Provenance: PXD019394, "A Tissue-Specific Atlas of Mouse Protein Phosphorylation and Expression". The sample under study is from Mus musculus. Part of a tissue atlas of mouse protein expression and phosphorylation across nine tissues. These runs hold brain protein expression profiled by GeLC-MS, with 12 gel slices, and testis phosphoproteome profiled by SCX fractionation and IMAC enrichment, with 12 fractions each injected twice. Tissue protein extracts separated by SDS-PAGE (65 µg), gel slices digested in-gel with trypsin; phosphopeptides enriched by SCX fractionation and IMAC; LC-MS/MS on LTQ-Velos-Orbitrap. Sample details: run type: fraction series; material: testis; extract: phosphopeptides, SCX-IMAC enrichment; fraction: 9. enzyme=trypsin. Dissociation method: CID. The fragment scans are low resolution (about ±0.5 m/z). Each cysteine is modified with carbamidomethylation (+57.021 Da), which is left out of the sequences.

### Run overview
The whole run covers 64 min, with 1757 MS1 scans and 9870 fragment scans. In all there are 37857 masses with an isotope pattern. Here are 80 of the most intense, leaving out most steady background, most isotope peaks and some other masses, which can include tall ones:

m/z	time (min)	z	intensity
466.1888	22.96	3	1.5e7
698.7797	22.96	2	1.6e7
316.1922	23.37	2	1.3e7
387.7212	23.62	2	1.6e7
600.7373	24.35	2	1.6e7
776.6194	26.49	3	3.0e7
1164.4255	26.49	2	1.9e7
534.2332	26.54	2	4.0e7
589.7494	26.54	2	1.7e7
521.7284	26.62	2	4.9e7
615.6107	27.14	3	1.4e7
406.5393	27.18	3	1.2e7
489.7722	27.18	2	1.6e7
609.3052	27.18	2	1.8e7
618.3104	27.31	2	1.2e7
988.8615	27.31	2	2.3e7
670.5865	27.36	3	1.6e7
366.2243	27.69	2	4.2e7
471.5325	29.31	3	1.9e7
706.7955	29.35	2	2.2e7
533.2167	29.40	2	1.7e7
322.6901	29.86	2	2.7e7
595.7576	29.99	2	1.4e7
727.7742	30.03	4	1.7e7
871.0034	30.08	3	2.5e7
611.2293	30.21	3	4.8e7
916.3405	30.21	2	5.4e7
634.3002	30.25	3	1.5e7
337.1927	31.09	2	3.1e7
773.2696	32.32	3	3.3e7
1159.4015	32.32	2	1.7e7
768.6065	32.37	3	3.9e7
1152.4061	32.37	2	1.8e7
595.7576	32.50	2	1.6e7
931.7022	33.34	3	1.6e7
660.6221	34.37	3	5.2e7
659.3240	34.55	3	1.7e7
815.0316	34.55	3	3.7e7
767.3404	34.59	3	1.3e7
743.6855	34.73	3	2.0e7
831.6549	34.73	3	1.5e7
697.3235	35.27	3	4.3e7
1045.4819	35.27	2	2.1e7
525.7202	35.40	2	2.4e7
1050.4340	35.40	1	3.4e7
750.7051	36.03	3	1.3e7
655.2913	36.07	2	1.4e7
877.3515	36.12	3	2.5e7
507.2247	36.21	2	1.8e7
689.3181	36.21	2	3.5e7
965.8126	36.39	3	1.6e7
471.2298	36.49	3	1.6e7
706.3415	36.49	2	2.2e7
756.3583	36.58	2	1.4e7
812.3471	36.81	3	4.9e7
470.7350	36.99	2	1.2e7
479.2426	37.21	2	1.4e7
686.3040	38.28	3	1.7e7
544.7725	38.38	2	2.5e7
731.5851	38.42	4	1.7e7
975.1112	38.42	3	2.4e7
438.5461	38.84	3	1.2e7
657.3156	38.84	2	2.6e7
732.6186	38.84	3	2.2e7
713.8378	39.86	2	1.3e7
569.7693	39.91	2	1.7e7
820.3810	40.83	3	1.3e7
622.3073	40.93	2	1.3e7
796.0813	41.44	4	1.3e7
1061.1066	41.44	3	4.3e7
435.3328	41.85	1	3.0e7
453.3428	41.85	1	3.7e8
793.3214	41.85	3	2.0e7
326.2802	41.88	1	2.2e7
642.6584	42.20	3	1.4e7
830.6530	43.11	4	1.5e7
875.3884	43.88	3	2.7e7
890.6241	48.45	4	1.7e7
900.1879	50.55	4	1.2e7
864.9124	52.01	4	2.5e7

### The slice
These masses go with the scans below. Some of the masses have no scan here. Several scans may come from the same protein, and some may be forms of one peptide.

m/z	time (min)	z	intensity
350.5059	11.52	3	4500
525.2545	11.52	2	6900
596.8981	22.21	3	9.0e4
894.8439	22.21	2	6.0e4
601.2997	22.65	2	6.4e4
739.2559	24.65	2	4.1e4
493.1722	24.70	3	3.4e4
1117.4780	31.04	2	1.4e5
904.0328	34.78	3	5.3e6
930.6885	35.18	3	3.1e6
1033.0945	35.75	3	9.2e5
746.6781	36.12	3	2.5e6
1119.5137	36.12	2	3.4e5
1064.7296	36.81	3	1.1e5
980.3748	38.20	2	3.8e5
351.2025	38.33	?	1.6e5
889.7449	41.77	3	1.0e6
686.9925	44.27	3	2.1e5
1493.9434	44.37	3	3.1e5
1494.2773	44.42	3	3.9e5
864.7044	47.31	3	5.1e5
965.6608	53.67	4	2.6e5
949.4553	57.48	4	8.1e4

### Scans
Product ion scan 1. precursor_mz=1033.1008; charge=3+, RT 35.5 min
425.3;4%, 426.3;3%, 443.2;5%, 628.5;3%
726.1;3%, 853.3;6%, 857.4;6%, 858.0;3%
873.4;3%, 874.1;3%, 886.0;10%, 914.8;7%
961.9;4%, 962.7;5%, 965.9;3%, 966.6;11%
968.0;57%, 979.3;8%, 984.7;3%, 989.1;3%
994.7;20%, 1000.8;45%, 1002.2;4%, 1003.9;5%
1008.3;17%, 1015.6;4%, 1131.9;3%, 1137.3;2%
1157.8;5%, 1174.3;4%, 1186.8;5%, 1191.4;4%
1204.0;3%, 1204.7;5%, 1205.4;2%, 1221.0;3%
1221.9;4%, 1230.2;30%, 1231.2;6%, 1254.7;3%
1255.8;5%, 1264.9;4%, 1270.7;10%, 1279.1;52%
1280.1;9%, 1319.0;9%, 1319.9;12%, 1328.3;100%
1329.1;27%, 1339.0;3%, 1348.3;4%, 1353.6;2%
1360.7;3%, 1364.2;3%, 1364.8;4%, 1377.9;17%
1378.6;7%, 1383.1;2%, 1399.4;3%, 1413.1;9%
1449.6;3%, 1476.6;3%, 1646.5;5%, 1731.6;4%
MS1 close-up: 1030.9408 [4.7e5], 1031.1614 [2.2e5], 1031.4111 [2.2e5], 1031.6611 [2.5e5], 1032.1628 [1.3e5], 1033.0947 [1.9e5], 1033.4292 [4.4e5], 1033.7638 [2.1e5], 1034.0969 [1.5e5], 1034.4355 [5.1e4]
Match: NSAAVPGEEEREDFDT[Phospho]S[Phospho]TENKNIEQK - less likely; or NSAAVPGEEEREDFDTS[Phospho]T[Phospho]ENKNIEQK - less likely; or NSAAVPGEEEREDFDT[Phospho]ST[Phospho]ENKNIEQK - less likely
The peaks do not settle the modification site.
From: a variant or close relative of Bromodomain adjacent to zinc finger domain protein 1A (Baz1a, O88379)
Annotation, taking the likeliest candidate: 873.4 [y7] | 1270.7 [y10] | 857.4 [y13++] | 979.3 [y15++] | 1186.8 [y18++] | 1328.3 [y21++] | 886.0 [y21+++] | 1377.9 [y22++] | 1413.1 [y23++] | 443.2 [b5] | 1646.5 [b15] | 1353.6 [y11-H3PO4] | 1008.3 [y16-H3PO4++] | 1319.0 [y21-H2O++] | 1364.2 [y23-H3PO4++] | 425.3 [b5-H2O] | 1279.1 [y21-H3PO4++ or y20++] | 1000.8 [precursor-H3PO4+++]

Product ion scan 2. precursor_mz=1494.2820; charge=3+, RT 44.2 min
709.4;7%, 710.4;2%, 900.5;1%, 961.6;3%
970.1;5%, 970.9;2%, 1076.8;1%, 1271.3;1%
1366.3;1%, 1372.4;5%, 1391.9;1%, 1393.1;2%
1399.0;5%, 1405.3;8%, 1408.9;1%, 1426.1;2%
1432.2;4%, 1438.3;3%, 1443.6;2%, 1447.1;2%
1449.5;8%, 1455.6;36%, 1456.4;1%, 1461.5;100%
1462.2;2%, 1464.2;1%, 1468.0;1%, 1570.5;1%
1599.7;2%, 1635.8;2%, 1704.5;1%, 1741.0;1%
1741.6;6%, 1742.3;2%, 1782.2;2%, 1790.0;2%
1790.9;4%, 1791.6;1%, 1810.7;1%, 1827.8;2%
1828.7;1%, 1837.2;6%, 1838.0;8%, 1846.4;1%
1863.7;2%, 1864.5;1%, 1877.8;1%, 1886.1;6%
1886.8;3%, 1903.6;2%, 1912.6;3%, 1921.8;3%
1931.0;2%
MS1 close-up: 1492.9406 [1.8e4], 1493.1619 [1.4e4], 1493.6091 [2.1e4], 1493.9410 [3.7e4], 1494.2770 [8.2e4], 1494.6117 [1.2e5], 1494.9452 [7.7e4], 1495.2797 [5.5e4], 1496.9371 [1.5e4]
Match: APVGTDDEDSGSATWEEREES[Phospho]PDKPGSPCASCGLDGQWYR via the M+2 peak - less likely; or APVGTDDEDS[Phospho]GSATWEEREESPDKPGSPCASCGLDGQWYR via the M+2 peak - less likely; or APVGTDDEDSGS[Phospho]ATWEEREESPDKPGSPCASCGLDGQWYR via the M+2 peak - less likely
The peaks do not settle the modification site.
From: Tudor domain-containing protein 6 (Tdrd6, P61407), if the peptide is right
Annotation, taking the likeliest candidate: 709.4 [y5] | 970.1 [y17++] | 1790.0 [y31++] | 1912.6 [y33++] | 1455.6 [b27++] | 1886.1 [b35++] | 1921.8 [y17-NH3] | 1741.6 [y31-H3PO4++] | 1863.7 [y33-H3PO4++] | 1405.3 [y38-H3PO4+++] | 1837.2 [b35-H3PO4++] | 710.4 [y5 M+1]

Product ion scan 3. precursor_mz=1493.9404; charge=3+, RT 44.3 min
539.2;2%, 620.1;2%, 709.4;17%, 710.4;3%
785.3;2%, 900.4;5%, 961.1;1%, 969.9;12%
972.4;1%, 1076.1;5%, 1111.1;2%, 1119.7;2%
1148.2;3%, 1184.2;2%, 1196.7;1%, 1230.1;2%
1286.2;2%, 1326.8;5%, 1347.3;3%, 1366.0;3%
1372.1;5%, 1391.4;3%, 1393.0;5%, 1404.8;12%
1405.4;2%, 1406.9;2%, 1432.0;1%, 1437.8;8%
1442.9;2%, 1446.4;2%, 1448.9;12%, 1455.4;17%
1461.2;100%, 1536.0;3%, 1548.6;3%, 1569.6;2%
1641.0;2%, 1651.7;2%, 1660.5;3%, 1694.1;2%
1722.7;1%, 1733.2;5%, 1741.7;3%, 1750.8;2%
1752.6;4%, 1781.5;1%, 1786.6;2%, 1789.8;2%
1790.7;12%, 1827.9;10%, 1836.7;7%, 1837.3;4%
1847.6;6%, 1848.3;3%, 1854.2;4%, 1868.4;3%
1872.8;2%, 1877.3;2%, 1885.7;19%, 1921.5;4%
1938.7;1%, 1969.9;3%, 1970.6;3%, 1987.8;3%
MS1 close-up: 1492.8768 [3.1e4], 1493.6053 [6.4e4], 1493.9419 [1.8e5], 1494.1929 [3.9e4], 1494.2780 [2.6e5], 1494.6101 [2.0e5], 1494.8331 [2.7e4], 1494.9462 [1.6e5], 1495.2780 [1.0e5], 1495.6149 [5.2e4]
Match: APVGTDDEDS[Phospho]GSATWEEREESPDKPGSPCASCGLDGQWYR via the M+1 peak - about even; or APVGTDDEDSGS[Phospho]ATWEEREESPDKPGSPCASCGLDGQWYR via the M+1 peak - less likely; or APVGTDDEDSGSAT[Phospho]WEEREESPDKPGSPCASCGLDGQWYR via the M+1 peak - less likely; or APVGTDDEDSGSATWEEREES[Phospho]PDKPGSPCASCGLDGQWYR via the M+1 peak - less likely
The peaks do not settle the modification site.
From: Tudor domain-containing protein 6 (Tdrd6, P61407)
Annotation, taking the likeliest candidate: 709.4 [y5] | 969.9 [y17++] | 1076.1 [y19++] | 1184.2 [y21++] | 1391.4 [y24++] | 1548.6 [y26++] | 1790.7 [y31++] | 1404.8 [y37+++] | 1437.8 [y38+++] | 900.4 [b9] | 1827.9 [b17] | 1372.1 [y37-H3PO4+++] | 1406.9 [b27-H3PO4++] | 1836.7 [b35-H3PO4++] | 1885.7 [b35++ or b18-H3PO4] | 1461.2 [precursor-H3PO4+++] | 710.4 [y5 M+1]

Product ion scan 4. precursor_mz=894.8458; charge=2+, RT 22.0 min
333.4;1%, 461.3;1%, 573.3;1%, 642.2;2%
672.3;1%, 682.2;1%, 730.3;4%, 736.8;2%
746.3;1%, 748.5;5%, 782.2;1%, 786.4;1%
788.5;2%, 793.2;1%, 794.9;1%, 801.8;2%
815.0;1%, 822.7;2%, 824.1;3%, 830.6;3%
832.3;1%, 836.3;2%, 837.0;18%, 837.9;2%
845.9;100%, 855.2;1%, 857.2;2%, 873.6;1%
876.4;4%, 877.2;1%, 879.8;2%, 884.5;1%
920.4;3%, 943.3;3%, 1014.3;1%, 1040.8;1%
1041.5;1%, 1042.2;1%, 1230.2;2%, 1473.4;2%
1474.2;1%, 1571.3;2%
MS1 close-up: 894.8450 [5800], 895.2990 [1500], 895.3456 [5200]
Match: AEEGGES[Phospho]EGDASEKDAK - almost certain
From: 17S U2 SnRNP complex component HTATSF1 (Htatsf1, Q8BGC0)
Annotation: 748.5 [y7] | 920.4 [y9] | 642.2 [b7-H3PO4] | 943.3 [b10-H3PO4] | 1014.3 [b11-H3PO4] | 845.9 [precursor-H3PO4++]

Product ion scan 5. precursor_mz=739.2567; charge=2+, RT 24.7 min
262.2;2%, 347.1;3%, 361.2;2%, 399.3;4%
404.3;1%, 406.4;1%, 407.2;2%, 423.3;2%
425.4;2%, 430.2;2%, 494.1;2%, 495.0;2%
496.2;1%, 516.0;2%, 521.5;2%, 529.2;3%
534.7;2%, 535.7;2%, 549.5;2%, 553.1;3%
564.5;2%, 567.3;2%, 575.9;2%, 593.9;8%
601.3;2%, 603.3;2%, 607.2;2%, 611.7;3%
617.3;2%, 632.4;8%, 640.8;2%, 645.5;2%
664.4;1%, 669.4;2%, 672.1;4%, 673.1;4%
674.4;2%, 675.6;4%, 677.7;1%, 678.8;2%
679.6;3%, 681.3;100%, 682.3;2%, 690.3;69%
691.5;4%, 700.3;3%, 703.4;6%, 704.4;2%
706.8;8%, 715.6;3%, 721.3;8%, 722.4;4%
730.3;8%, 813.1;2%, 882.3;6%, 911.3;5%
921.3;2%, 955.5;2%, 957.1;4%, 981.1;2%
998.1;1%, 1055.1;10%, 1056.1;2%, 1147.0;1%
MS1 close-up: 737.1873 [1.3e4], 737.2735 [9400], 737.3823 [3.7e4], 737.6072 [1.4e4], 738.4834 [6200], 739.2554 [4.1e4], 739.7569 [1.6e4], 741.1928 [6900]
Match: AGYMGSS[Phospho]DDDHSR - highly likely; or AGYMGSSDDDHS[Phospho]R - less likely
The peaks do not settle the modification site.
From: Tudor domain-containing protein 6 (Tdrd6, P61407)
Annotation, taking the likeliest candidate: 399.3 [y3] | 911.3 [y7] | 1055.1 [y9] | 593.9 [y10++] | 567.3 [b6] | 603.3 [b12-H3PO4++] | 690.3 [precursor-H3PO4++] | 730.3 [precursor-H2O++] | 1056.1 [y9 M+1]

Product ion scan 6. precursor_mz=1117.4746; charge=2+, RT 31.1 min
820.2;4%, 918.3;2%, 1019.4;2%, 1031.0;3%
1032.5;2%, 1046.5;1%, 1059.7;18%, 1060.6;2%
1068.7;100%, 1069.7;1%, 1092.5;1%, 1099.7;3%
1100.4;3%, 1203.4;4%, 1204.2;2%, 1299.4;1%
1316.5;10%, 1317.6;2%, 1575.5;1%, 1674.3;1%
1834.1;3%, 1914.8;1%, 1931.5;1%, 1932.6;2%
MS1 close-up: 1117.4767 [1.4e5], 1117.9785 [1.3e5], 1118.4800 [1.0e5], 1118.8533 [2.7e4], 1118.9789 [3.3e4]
Match: TRAYS[Phospho]GSDLPSGTGSGGGGADGAR - less likely; or T[Phospho]RAYSGSDLPSGTGSGGGGADGAR - less likely; or TRAYSGS[Phospho]DLPSGTGSGGGGADGAR - less likely
The peaks do not settle the modification site.
From: E3 ubiquitin-protein ligase ZNRF2 (Znrf2, Q71FD5), if the peptide is right
Annotation, taking the likeliest candidate: 1203.4 [y15] | 1316.5 [y16] | 918.3 [b8] | 820.2 [b8-H3PO4] | 1100.4 [a10] | 1068.7 [precursor-H3PO4++] | 1204.2 [y15 M+1] | 1317.6 [y16 M+1]

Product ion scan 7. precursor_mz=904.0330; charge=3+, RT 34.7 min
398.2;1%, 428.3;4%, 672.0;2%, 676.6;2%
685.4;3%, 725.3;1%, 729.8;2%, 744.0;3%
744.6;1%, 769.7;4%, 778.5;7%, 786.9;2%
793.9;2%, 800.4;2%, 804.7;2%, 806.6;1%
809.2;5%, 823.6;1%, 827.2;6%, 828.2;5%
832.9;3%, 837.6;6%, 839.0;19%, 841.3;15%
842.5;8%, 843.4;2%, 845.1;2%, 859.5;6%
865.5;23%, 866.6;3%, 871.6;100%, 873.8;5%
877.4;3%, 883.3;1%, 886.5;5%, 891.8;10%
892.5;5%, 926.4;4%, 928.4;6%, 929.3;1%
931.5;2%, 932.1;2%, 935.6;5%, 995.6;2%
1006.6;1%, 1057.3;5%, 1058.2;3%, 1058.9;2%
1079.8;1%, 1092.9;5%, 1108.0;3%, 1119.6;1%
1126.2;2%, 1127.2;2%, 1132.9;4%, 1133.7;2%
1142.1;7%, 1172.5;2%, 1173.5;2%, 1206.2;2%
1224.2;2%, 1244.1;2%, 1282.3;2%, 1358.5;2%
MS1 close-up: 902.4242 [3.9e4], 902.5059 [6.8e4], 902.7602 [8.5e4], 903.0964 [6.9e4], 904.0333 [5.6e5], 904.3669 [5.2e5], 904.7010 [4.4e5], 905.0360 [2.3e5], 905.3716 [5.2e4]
Match: LS[Phospho]KSGS[Phospho]EDEMKDADESPGSGDAPLK - more likely than not; or LSKS[Phospho]GS[Phospho]EDEMKDADESPGSGDAPLK - less likely
The peaks do not settle the modification site.
From: Calmegin (Clgn, P52194)
Annotation, taking the likeliest candidate: 428.3 [y4] | 841.3 [y9] | 928.4 [y10] | 1057.3 [y11] | 1172.5 [y12] | 744.0 [y15++] | 809.2 [y16++] | 873.8 [y17++] | 1108.0 [y21++] | 769.7 [b13++] | 827.2 [b14++] | 891.8 [b15++] | 1282.3 [b24++] | 1058.9 [y21-H3PO4++] | 685.4 [b12-H3PO4++] | 778.5 [b14-H3PO4++] | 886.5 [b16-H3PO4++] | 1092.9 [b21-H3PO4++] | 1132.9 [b21-H2O++] | 871.6 [precursor-H3PO4+++] | 929.3 [y10 M+1] | 1058.2 [y11 M+1] | 1173.5 [y12 M+1]

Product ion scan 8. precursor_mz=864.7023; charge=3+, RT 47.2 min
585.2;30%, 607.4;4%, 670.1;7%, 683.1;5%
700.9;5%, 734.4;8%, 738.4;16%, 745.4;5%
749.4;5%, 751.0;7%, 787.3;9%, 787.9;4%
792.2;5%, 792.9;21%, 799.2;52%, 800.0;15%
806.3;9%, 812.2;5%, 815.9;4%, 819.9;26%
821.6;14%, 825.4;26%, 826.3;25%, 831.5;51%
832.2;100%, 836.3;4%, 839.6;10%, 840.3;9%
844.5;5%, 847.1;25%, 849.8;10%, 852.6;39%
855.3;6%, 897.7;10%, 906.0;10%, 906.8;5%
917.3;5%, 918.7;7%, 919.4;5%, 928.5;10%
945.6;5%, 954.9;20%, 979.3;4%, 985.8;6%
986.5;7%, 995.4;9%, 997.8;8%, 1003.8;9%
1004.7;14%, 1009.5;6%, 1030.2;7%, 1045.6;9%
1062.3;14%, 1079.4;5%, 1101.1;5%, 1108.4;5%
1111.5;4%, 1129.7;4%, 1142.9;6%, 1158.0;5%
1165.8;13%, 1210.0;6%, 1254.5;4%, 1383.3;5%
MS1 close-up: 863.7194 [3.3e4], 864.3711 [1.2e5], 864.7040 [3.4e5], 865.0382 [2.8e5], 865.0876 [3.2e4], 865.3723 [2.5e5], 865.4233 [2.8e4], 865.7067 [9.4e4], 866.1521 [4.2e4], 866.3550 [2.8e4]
Match: IRECSSSS[Phospho]PVAEAEGTIMEESSR - less likely; or IRECS[Phospho]SSSPVAEAEGTIMEESSR - less likely; or IRECSSS[Phospho]SPVAEAEGTIMEESSR - less likely; or LCLAET[Phospho]SCPQEDNYPNSLCIK - less likely
From: E3 ubiquitin-protein ligase UBR2 (Ubr2, Q6WKZ8), if the peptide is right
Annotation, taking the likeliest candidate: 607.4 [y5] | 738.4 [y6] | 1009.5 [y9] | 1254.5 [b11] | 1165.8 [b21++] | 986.5 [b9-H3PO4] | 832.2 [precursor-H3PO4+++]

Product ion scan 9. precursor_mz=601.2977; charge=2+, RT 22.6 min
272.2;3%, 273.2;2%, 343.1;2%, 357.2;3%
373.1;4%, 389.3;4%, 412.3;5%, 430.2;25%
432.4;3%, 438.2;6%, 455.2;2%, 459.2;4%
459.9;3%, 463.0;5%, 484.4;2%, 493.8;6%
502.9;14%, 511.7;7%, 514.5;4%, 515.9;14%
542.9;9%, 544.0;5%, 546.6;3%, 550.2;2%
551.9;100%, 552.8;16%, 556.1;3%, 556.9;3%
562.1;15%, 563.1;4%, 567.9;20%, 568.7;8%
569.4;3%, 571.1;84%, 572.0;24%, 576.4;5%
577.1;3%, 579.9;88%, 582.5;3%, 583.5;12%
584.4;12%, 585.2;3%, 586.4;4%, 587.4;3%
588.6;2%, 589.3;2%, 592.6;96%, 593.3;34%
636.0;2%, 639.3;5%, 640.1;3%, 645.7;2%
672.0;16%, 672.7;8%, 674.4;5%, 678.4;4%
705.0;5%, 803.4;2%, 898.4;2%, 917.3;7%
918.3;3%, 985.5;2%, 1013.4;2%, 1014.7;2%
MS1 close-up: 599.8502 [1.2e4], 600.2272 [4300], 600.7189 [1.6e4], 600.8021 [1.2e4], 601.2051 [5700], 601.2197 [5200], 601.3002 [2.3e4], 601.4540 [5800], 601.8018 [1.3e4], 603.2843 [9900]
Match: [Carbamyl]-QLNENKQER - more likely than not
From: Splicing factor U2AF 65 kDa subunit (U2af2, P26369), if the peptide is right
Annotation: 432.4 [y3] | 674.4 [y5] | 803.4 [y6] | 917.3 [y7] | 515.9 [y8++] | 898.4 [b7] | 592.6 [precursor-H2O++] | 918.3 [y7 M+1]

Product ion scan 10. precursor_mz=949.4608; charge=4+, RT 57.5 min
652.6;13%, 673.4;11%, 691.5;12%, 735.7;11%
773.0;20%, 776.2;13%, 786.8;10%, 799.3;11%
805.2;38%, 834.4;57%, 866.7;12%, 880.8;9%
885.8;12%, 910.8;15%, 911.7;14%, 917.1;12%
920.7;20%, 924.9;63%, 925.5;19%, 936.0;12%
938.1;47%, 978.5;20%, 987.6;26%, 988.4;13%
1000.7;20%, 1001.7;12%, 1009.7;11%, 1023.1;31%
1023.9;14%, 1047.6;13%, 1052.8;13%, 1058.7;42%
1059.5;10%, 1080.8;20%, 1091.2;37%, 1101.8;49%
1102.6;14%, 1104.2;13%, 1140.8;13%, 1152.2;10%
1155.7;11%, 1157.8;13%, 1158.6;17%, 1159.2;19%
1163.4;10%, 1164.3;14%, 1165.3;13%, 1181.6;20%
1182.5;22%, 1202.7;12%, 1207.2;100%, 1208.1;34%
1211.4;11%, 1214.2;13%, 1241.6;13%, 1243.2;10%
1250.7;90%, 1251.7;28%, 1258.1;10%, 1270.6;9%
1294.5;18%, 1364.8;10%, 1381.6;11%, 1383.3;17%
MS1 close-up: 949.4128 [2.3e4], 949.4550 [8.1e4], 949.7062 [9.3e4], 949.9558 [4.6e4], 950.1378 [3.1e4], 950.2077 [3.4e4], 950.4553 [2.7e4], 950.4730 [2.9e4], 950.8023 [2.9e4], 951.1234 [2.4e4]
Match: LPTPQLSLEDSISPLSAAVSQDIQGSRCS[Phospho]EDERK via the M+1 peak - about even; or LPTPQLSLEDSISPLSAAVSQDIQGS[Phospho]RCSEDERK via the M+1 peak - about even
The peaks do not settle the modification site.
From: Tudor domain-containing protein 6 (Tdrd6, P61407)
Annotation, taking the likeliest candidate: 1159.2 [y8] | 938.1 [y15++] | 1023.1 [y17++] | 1058.7 [y18++] | 1101.8 [y19++] | 1158.6 [y20++] | 1207.2 [y21++] | 805.2 [y21+++] | 1250.7 [y22++] | 834.4 [y22+++] | 1181.6 [b11] | 1294.5 [b12] | 1381.6 [b13] | 910.8 [b18++] | 1163.4 [b11-H2O] | 924.9 [precursor-H3PO4++++]

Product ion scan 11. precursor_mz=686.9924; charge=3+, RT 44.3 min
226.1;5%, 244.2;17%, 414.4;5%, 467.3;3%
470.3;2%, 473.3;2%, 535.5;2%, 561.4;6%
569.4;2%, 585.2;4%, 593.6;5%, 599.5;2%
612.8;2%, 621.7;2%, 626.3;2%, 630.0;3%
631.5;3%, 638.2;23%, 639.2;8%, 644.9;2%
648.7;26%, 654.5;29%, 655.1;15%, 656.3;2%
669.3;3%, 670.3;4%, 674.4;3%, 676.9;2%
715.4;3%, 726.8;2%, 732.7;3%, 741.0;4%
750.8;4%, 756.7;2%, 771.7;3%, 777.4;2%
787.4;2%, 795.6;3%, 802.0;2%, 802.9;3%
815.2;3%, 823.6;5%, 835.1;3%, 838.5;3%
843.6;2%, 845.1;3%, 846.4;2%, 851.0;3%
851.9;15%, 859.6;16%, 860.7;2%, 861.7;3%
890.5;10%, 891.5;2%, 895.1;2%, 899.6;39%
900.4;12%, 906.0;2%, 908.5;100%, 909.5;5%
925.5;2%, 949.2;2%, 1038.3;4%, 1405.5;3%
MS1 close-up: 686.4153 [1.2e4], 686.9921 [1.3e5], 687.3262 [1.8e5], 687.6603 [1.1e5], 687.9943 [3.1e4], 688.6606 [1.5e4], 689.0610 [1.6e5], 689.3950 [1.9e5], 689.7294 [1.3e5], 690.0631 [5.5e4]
Match: KIVETINS[Phospho]DSDSEFGIPK - about even; or KIVETINSDS[Phospho]DSEFGIPK - less likely; or KIVET[Phospho]INSDSDSEFGIPK - less likely
The peaks do not settle the modification site.
From: DNA topoisomerase 2-beta (Top2b, Q64511)
Annotation, taking the likeliest candidate: 244.2 [y2] | 414.4 [y4] | 561.4 [y5] | 777.4 [y7] | 631.5 [y11++] | 795.6 [y14++] | 470.3 [b4] | 823.6 [b14++] | 851.9 [b15++] | 908.5 [b16++] | 226.1 [y2-H2O] | 535.5 [b10-H3PO4++] | 802.9 [b15-H3PO4++] | 859.6 [b16-H3PO4++] | 899.6 [b16-H2O++] | 654.5 [precursor-H3PO4+++]

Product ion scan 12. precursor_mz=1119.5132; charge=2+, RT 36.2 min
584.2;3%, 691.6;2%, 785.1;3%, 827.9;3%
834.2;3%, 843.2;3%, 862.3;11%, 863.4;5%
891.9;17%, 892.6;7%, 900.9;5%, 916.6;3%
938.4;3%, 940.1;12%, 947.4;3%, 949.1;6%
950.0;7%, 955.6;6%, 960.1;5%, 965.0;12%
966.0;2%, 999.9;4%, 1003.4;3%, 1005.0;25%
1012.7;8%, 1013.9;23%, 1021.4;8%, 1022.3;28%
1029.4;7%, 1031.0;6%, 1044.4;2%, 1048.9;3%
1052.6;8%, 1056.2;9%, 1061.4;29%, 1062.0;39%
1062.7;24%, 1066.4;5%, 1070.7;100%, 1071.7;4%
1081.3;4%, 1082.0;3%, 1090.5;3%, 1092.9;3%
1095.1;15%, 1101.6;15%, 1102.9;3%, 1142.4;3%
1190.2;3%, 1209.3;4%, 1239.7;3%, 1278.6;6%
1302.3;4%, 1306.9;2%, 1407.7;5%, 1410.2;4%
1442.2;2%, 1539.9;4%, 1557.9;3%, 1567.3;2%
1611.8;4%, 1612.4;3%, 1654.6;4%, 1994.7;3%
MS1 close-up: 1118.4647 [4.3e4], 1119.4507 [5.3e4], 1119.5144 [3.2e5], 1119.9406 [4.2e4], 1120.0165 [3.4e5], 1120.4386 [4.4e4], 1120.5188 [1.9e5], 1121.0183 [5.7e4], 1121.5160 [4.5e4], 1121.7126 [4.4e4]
Match: NPEDKSPQLSLS[Phospho]PRPTS[Phospho]PK - highly likely; or NPEDKSPQLSLS[Phospho]PRPT[Phospho]SPK - less likely
The peaks do not settle the modification site.
From: Protein Wiz (Wiz, O88286)
Annotation, taking the likeliest candidate: 862.3 [y7] | 1029.4 [y8] | 1142.4 [y9] | 1654.6 [y14] | 827.9 [y14++] | 891.9 [y15++] | 1062.0 [y18++] | 584.2 [b5] | 1044.4 [y9-H3PO4] | 965.0 [y17-H3PO4++] | 1005.0 [y17-H2O++] | 1278.6 [b12-H3PO4] | 1611.8 [b14-H2O] | 949.1 [b17-H3PO4++] | 1013.9 [y17++ or y18-H3PO4++] | 1070.7 [precursor-H3PO4++] | 863.4 [y7 M+1]

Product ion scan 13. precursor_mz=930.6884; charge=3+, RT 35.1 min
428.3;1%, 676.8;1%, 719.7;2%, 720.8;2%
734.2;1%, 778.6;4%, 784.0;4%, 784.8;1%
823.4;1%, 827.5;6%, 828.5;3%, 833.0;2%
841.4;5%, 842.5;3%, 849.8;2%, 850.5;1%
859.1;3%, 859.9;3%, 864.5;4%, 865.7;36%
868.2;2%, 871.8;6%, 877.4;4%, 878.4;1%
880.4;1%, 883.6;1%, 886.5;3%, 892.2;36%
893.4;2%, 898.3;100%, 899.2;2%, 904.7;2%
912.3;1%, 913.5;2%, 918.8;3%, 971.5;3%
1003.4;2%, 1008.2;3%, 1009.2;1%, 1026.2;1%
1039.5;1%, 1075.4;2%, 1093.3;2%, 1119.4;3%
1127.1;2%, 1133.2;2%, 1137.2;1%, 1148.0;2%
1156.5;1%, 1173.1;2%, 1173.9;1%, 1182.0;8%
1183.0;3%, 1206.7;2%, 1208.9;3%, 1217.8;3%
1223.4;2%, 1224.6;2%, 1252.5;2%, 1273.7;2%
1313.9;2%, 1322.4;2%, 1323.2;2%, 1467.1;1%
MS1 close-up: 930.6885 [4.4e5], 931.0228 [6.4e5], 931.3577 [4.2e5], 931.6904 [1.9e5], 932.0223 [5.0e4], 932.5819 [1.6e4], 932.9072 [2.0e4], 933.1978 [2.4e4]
Match: LS[Phospho]KSGS[Phospho]EDEMKDADES[Phospho]PGSGDAPLK - about even; or LSKS[Phospho]GS[Phospho]EDEMKDADES[Phospho]PGSGDAPLK - less likely; or LS[Phospho]KS[Phospho]GSEDEMKDADES[Phospho]PGSGDAPLK - less likely; or LS[Phospho]KSGS[Phospho]EDEMKDADESPGS[Phospho]GDAPLK - less likely
The peaks do not settle the modification site.
From: Calmegin (Clgn, P52194)
Annotation, taking the likeliest candidate: 841.4 [y9] | 784.0 [y15++] | 971.5 [y18++] | 827.5 [b14++] | 892.2 [b15++] | 1182.0 [b21++] | 1322.4 [b24++] | 778.6 [b14-H3PO4++] | 1003.4 [b18-H3PO4++] | 1133.2 [b21-H3PO4++] | 1173.1 [b21-H2O++] | 1273.7 [b24-H3PO4++] | 898.3 [precursor-H3PO4+++] | 842.5 [y9 M+1]

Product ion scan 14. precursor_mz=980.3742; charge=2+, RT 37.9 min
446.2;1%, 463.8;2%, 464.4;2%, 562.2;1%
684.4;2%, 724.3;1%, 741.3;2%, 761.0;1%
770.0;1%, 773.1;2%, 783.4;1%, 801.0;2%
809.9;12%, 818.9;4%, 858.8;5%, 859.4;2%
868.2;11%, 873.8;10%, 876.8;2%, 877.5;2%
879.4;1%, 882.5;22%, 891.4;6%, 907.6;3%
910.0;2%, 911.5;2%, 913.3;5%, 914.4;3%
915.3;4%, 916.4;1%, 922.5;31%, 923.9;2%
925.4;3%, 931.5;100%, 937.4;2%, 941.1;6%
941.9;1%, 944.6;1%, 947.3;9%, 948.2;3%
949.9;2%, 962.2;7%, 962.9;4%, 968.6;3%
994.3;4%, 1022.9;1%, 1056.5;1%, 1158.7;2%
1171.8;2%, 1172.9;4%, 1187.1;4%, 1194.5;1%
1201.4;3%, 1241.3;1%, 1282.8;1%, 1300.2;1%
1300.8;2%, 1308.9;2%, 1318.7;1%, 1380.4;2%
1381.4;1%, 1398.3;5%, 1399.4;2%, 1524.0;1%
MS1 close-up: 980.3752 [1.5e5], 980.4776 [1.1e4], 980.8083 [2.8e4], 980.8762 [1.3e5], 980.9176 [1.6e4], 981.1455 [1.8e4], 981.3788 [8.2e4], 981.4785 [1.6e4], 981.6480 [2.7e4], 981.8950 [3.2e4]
Match: GADHT[Phospho]PEHS[Phospho]PSFTNFR - about even; or GADHT[Phospho]PEHSPS[Phospho]FTNFR - less likely
The peaks do not settle the modification site.
From: Bromodomain adjacent to zinc finger domain protein 1A (Baz1a, O88379)
Annotation, taking the likeliest candidate: 684.4 [y5] | 868.2 [y7] | 858.8 [y13++] | 925.4 [b8] | 937.4 [y8-H3PO4] | 1380.4 [y11-H2O] | 809.9 [y13-H3PO4++] | 994.3 [b9-H3PO4] | 931.5 [precursor-H3PO4++] | 1381.4 [y11-H2O M+1]

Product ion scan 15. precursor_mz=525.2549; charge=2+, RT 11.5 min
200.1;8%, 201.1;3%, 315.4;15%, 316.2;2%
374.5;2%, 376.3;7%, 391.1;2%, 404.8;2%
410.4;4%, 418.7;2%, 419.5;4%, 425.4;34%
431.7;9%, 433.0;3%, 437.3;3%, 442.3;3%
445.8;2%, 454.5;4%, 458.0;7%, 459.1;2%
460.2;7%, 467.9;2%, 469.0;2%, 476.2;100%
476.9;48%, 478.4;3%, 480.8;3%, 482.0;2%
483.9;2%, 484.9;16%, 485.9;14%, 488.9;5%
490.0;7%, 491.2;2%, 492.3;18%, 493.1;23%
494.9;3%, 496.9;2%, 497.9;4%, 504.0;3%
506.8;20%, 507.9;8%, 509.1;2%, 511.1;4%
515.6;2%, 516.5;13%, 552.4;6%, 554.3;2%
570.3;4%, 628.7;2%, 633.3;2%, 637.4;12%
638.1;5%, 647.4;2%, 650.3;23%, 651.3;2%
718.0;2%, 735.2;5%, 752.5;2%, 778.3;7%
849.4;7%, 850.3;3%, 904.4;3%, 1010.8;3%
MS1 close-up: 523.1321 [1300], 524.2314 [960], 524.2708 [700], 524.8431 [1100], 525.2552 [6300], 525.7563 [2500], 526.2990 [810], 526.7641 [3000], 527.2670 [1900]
Match: AEAKPGT[Phospho]PAK - almost certain
From: Nucleolar and coiled-body phosphoprotein 1 (Nolc1, E9Q5C9)
Annotation: 315.4 [y3] | 650.3 [y6] | 778.3 [y7] | 849.4 [y8] | 425.4 [y8++] | 554.3 [b6] | 735.2 [b7] | 200.1 [y2-H2O] | 552.4 [y6-H3PO4] | 633.3 [y6-NH3] | 637.4 [b7-H3PO4] | 476.2 [precursor-H3PO4++] | 516.5 [precursor-H2O++] | 651.3 [y6 M+1] | 850.3 [y8 M+1]

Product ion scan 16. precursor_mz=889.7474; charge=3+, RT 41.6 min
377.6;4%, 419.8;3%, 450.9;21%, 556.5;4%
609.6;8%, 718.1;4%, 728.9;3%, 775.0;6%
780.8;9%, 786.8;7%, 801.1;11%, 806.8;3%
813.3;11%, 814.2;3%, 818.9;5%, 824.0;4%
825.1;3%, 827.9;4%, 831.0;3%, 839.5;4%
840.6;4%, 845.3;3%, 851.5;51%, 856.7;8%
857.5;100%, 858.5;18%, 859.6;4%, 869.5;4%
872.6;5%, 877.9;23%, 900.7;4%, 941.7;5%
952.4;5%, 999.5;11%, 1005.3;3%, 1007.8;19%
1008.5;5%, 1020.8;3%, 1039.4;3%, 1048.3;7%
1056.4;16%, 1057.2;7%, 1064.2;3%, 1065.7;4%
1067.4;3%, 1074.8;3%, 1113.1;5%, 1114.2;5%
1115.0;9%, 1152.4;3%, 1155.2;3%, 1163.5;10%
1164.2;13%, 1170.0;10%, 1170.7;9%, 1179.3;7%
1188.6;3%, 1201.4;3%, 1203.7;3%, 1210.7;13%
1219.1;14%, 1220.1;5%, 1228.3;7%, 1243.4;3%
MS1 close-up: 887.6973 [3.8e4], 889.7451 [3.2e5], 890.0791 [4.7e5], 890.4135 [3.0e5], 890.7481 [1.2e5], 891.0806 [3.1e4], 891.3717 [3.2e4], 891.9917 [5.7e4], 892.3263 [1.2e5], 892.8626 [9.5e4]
Match: IVETINS[Phospho]DS[Phospho]DSEFGIPKKTTTPK - about even; or IVETINS[Phospho]DSDS[Phospho]EFGIPKKTTTPK - less likely
The peaks do not settle the modification site.
From: DNA topoisomerase 2-beta (Top2b, Q64511), if the peptide is right
Annotation, taking the likeliest candidate: 900.7 [y8] | 450.9 [y8++] | 609.6 [y11++] | 999.5 [y17++] | 1056.4 [y18++] | 952.4 [b8] | 827.9 [b14++] | 1007.8 [y18-H3PO4++] | 1064.2 [y19-H3PO4++] | 1115.0 [y20-H3PO4++] | 1219.1 [y21-H2O++] | 1163.5 [y20++ or b21-H3PO4++] | 857.5 [precursor-H3PO4+++]

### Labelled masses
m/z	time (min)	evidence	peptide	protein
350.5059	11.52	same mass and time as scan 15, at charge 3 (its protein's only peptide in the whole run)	AEAKPGT[Phospho]PAK	Nolc1 (rests on one peptide)
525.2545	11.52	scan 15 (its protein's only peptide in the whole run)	AEAKPGT[Phospho]PAK	Nolc1 (rests on one peptide)
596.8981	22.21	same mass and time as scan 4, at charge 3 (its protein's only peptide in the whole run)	AEEGGES[Phospho]EGDASEKDAK	Htatsf1 (rests on one peptide)
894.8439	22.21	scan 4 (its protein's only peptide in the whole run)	AEEGGES[Phospho]EGDASEKDAK	Htatsf1 (rests on one peptide)
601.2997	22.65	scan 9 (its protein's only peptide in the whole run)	[Carbamyl]-QLNENKQER (uncertain)	U2af2, if the peptide is right (rests on one peptide)
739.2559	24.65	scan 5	AGYMGSS[Phospho]DDDHSR (site uncertain)	Tdrd6
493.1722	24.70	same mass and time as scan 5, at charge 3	AGYMGSS[Phospho]DDDHSR (site uncertain)	Tdrd6
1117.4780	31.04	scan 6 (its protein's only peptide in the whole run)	TRAYS[Phospho]GSDLPSGTGSGGGGADGAR (only a guess)	Znrf2, if the peptide is right (rests on one peptide)
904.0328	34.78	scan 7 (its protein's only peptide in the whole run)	LS[Phospho]KSGS[Phospho]EDEMKDADESPGSGDAPLK (site uncertain)	Clgn (rests on one peptide)
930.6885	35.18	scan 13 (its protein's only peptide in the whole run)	LS[Phospho]KSGS[Phospho]EDEMKDADES[Phospho]PGSGDAPLK (site uncertain)	Clgn (rests on one peptide)
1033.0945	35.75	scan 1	NSAAVPGEEEREDFDT[Phospho]S[Phospho]TENKNIEQK (site uncertain)	a variant or close relative of Baz1a
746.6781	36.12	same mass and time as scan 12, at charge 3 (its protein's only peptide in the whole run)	NPEDKSPQLSLS[Phospho]PRPTS[Phospho]PK (site uncertain)	Wiz (rests on one peptide)
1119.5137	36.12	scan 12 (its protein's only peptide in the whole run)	NPEDKSPQLSLS[Phospho]PRPTS[Phospho]PK (site uncertain)	Wiz (rests on one peptide)
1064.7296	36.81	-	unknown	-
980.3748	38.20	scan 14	GADHT[Phospho]PEHS[Phospho]PSFTNFR (site uncertain)	Baz1a
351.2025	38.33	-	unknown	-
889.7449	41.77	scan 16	IVETINS[Phospho]DS[Phospho]DSEFGIPKKTTTPK (only a guess)	Top2b, if the peptide is right
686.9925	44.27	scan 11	KIVETINS[Phospho]DSDSEFGIPK (site uncertain)	Top2b
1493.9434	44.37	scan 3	APVGTDDEDS[Phospho]GSATWEEREESPDKPGSPCASCGLDGQWYR via the M+1 peak (site uncertain)	Tdrd6
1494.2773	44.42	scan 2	APVGTDDEDSGSATWEEREES[Phospho]PDKPGSPCASCGLDGQWYR via the M+2 peak (only a guess)	Tdrd6, if the peptide is right
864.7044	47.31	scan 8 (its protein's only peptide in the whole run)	IRECSSSS[Phospho]PVAEAEGTIMEESSR (only a guess)	Ubr2, if the peptide is right (rests on one peptide)
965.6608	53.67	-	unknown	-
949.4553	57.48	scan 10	LPTPQLSLEDSISPLSAAVSQDIQGSRCS[Phospho]EDERK via the M+1 peak (site uncertain)	Tdrd6

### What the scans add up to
- Scans 1 and 14: 2 peptides of Bromodomain adjacent to zinc finger domain protein 1A (Baz1a, O88379) or of its close relatives.
- Scans 3, 5 and 10: 3 peptides of Tudor domain-containing protein 6 (Tdrd6, P61407). These scans cover residues 288-327 and 1913-1959 of its 2134 residues. Scan 2 may belong here too.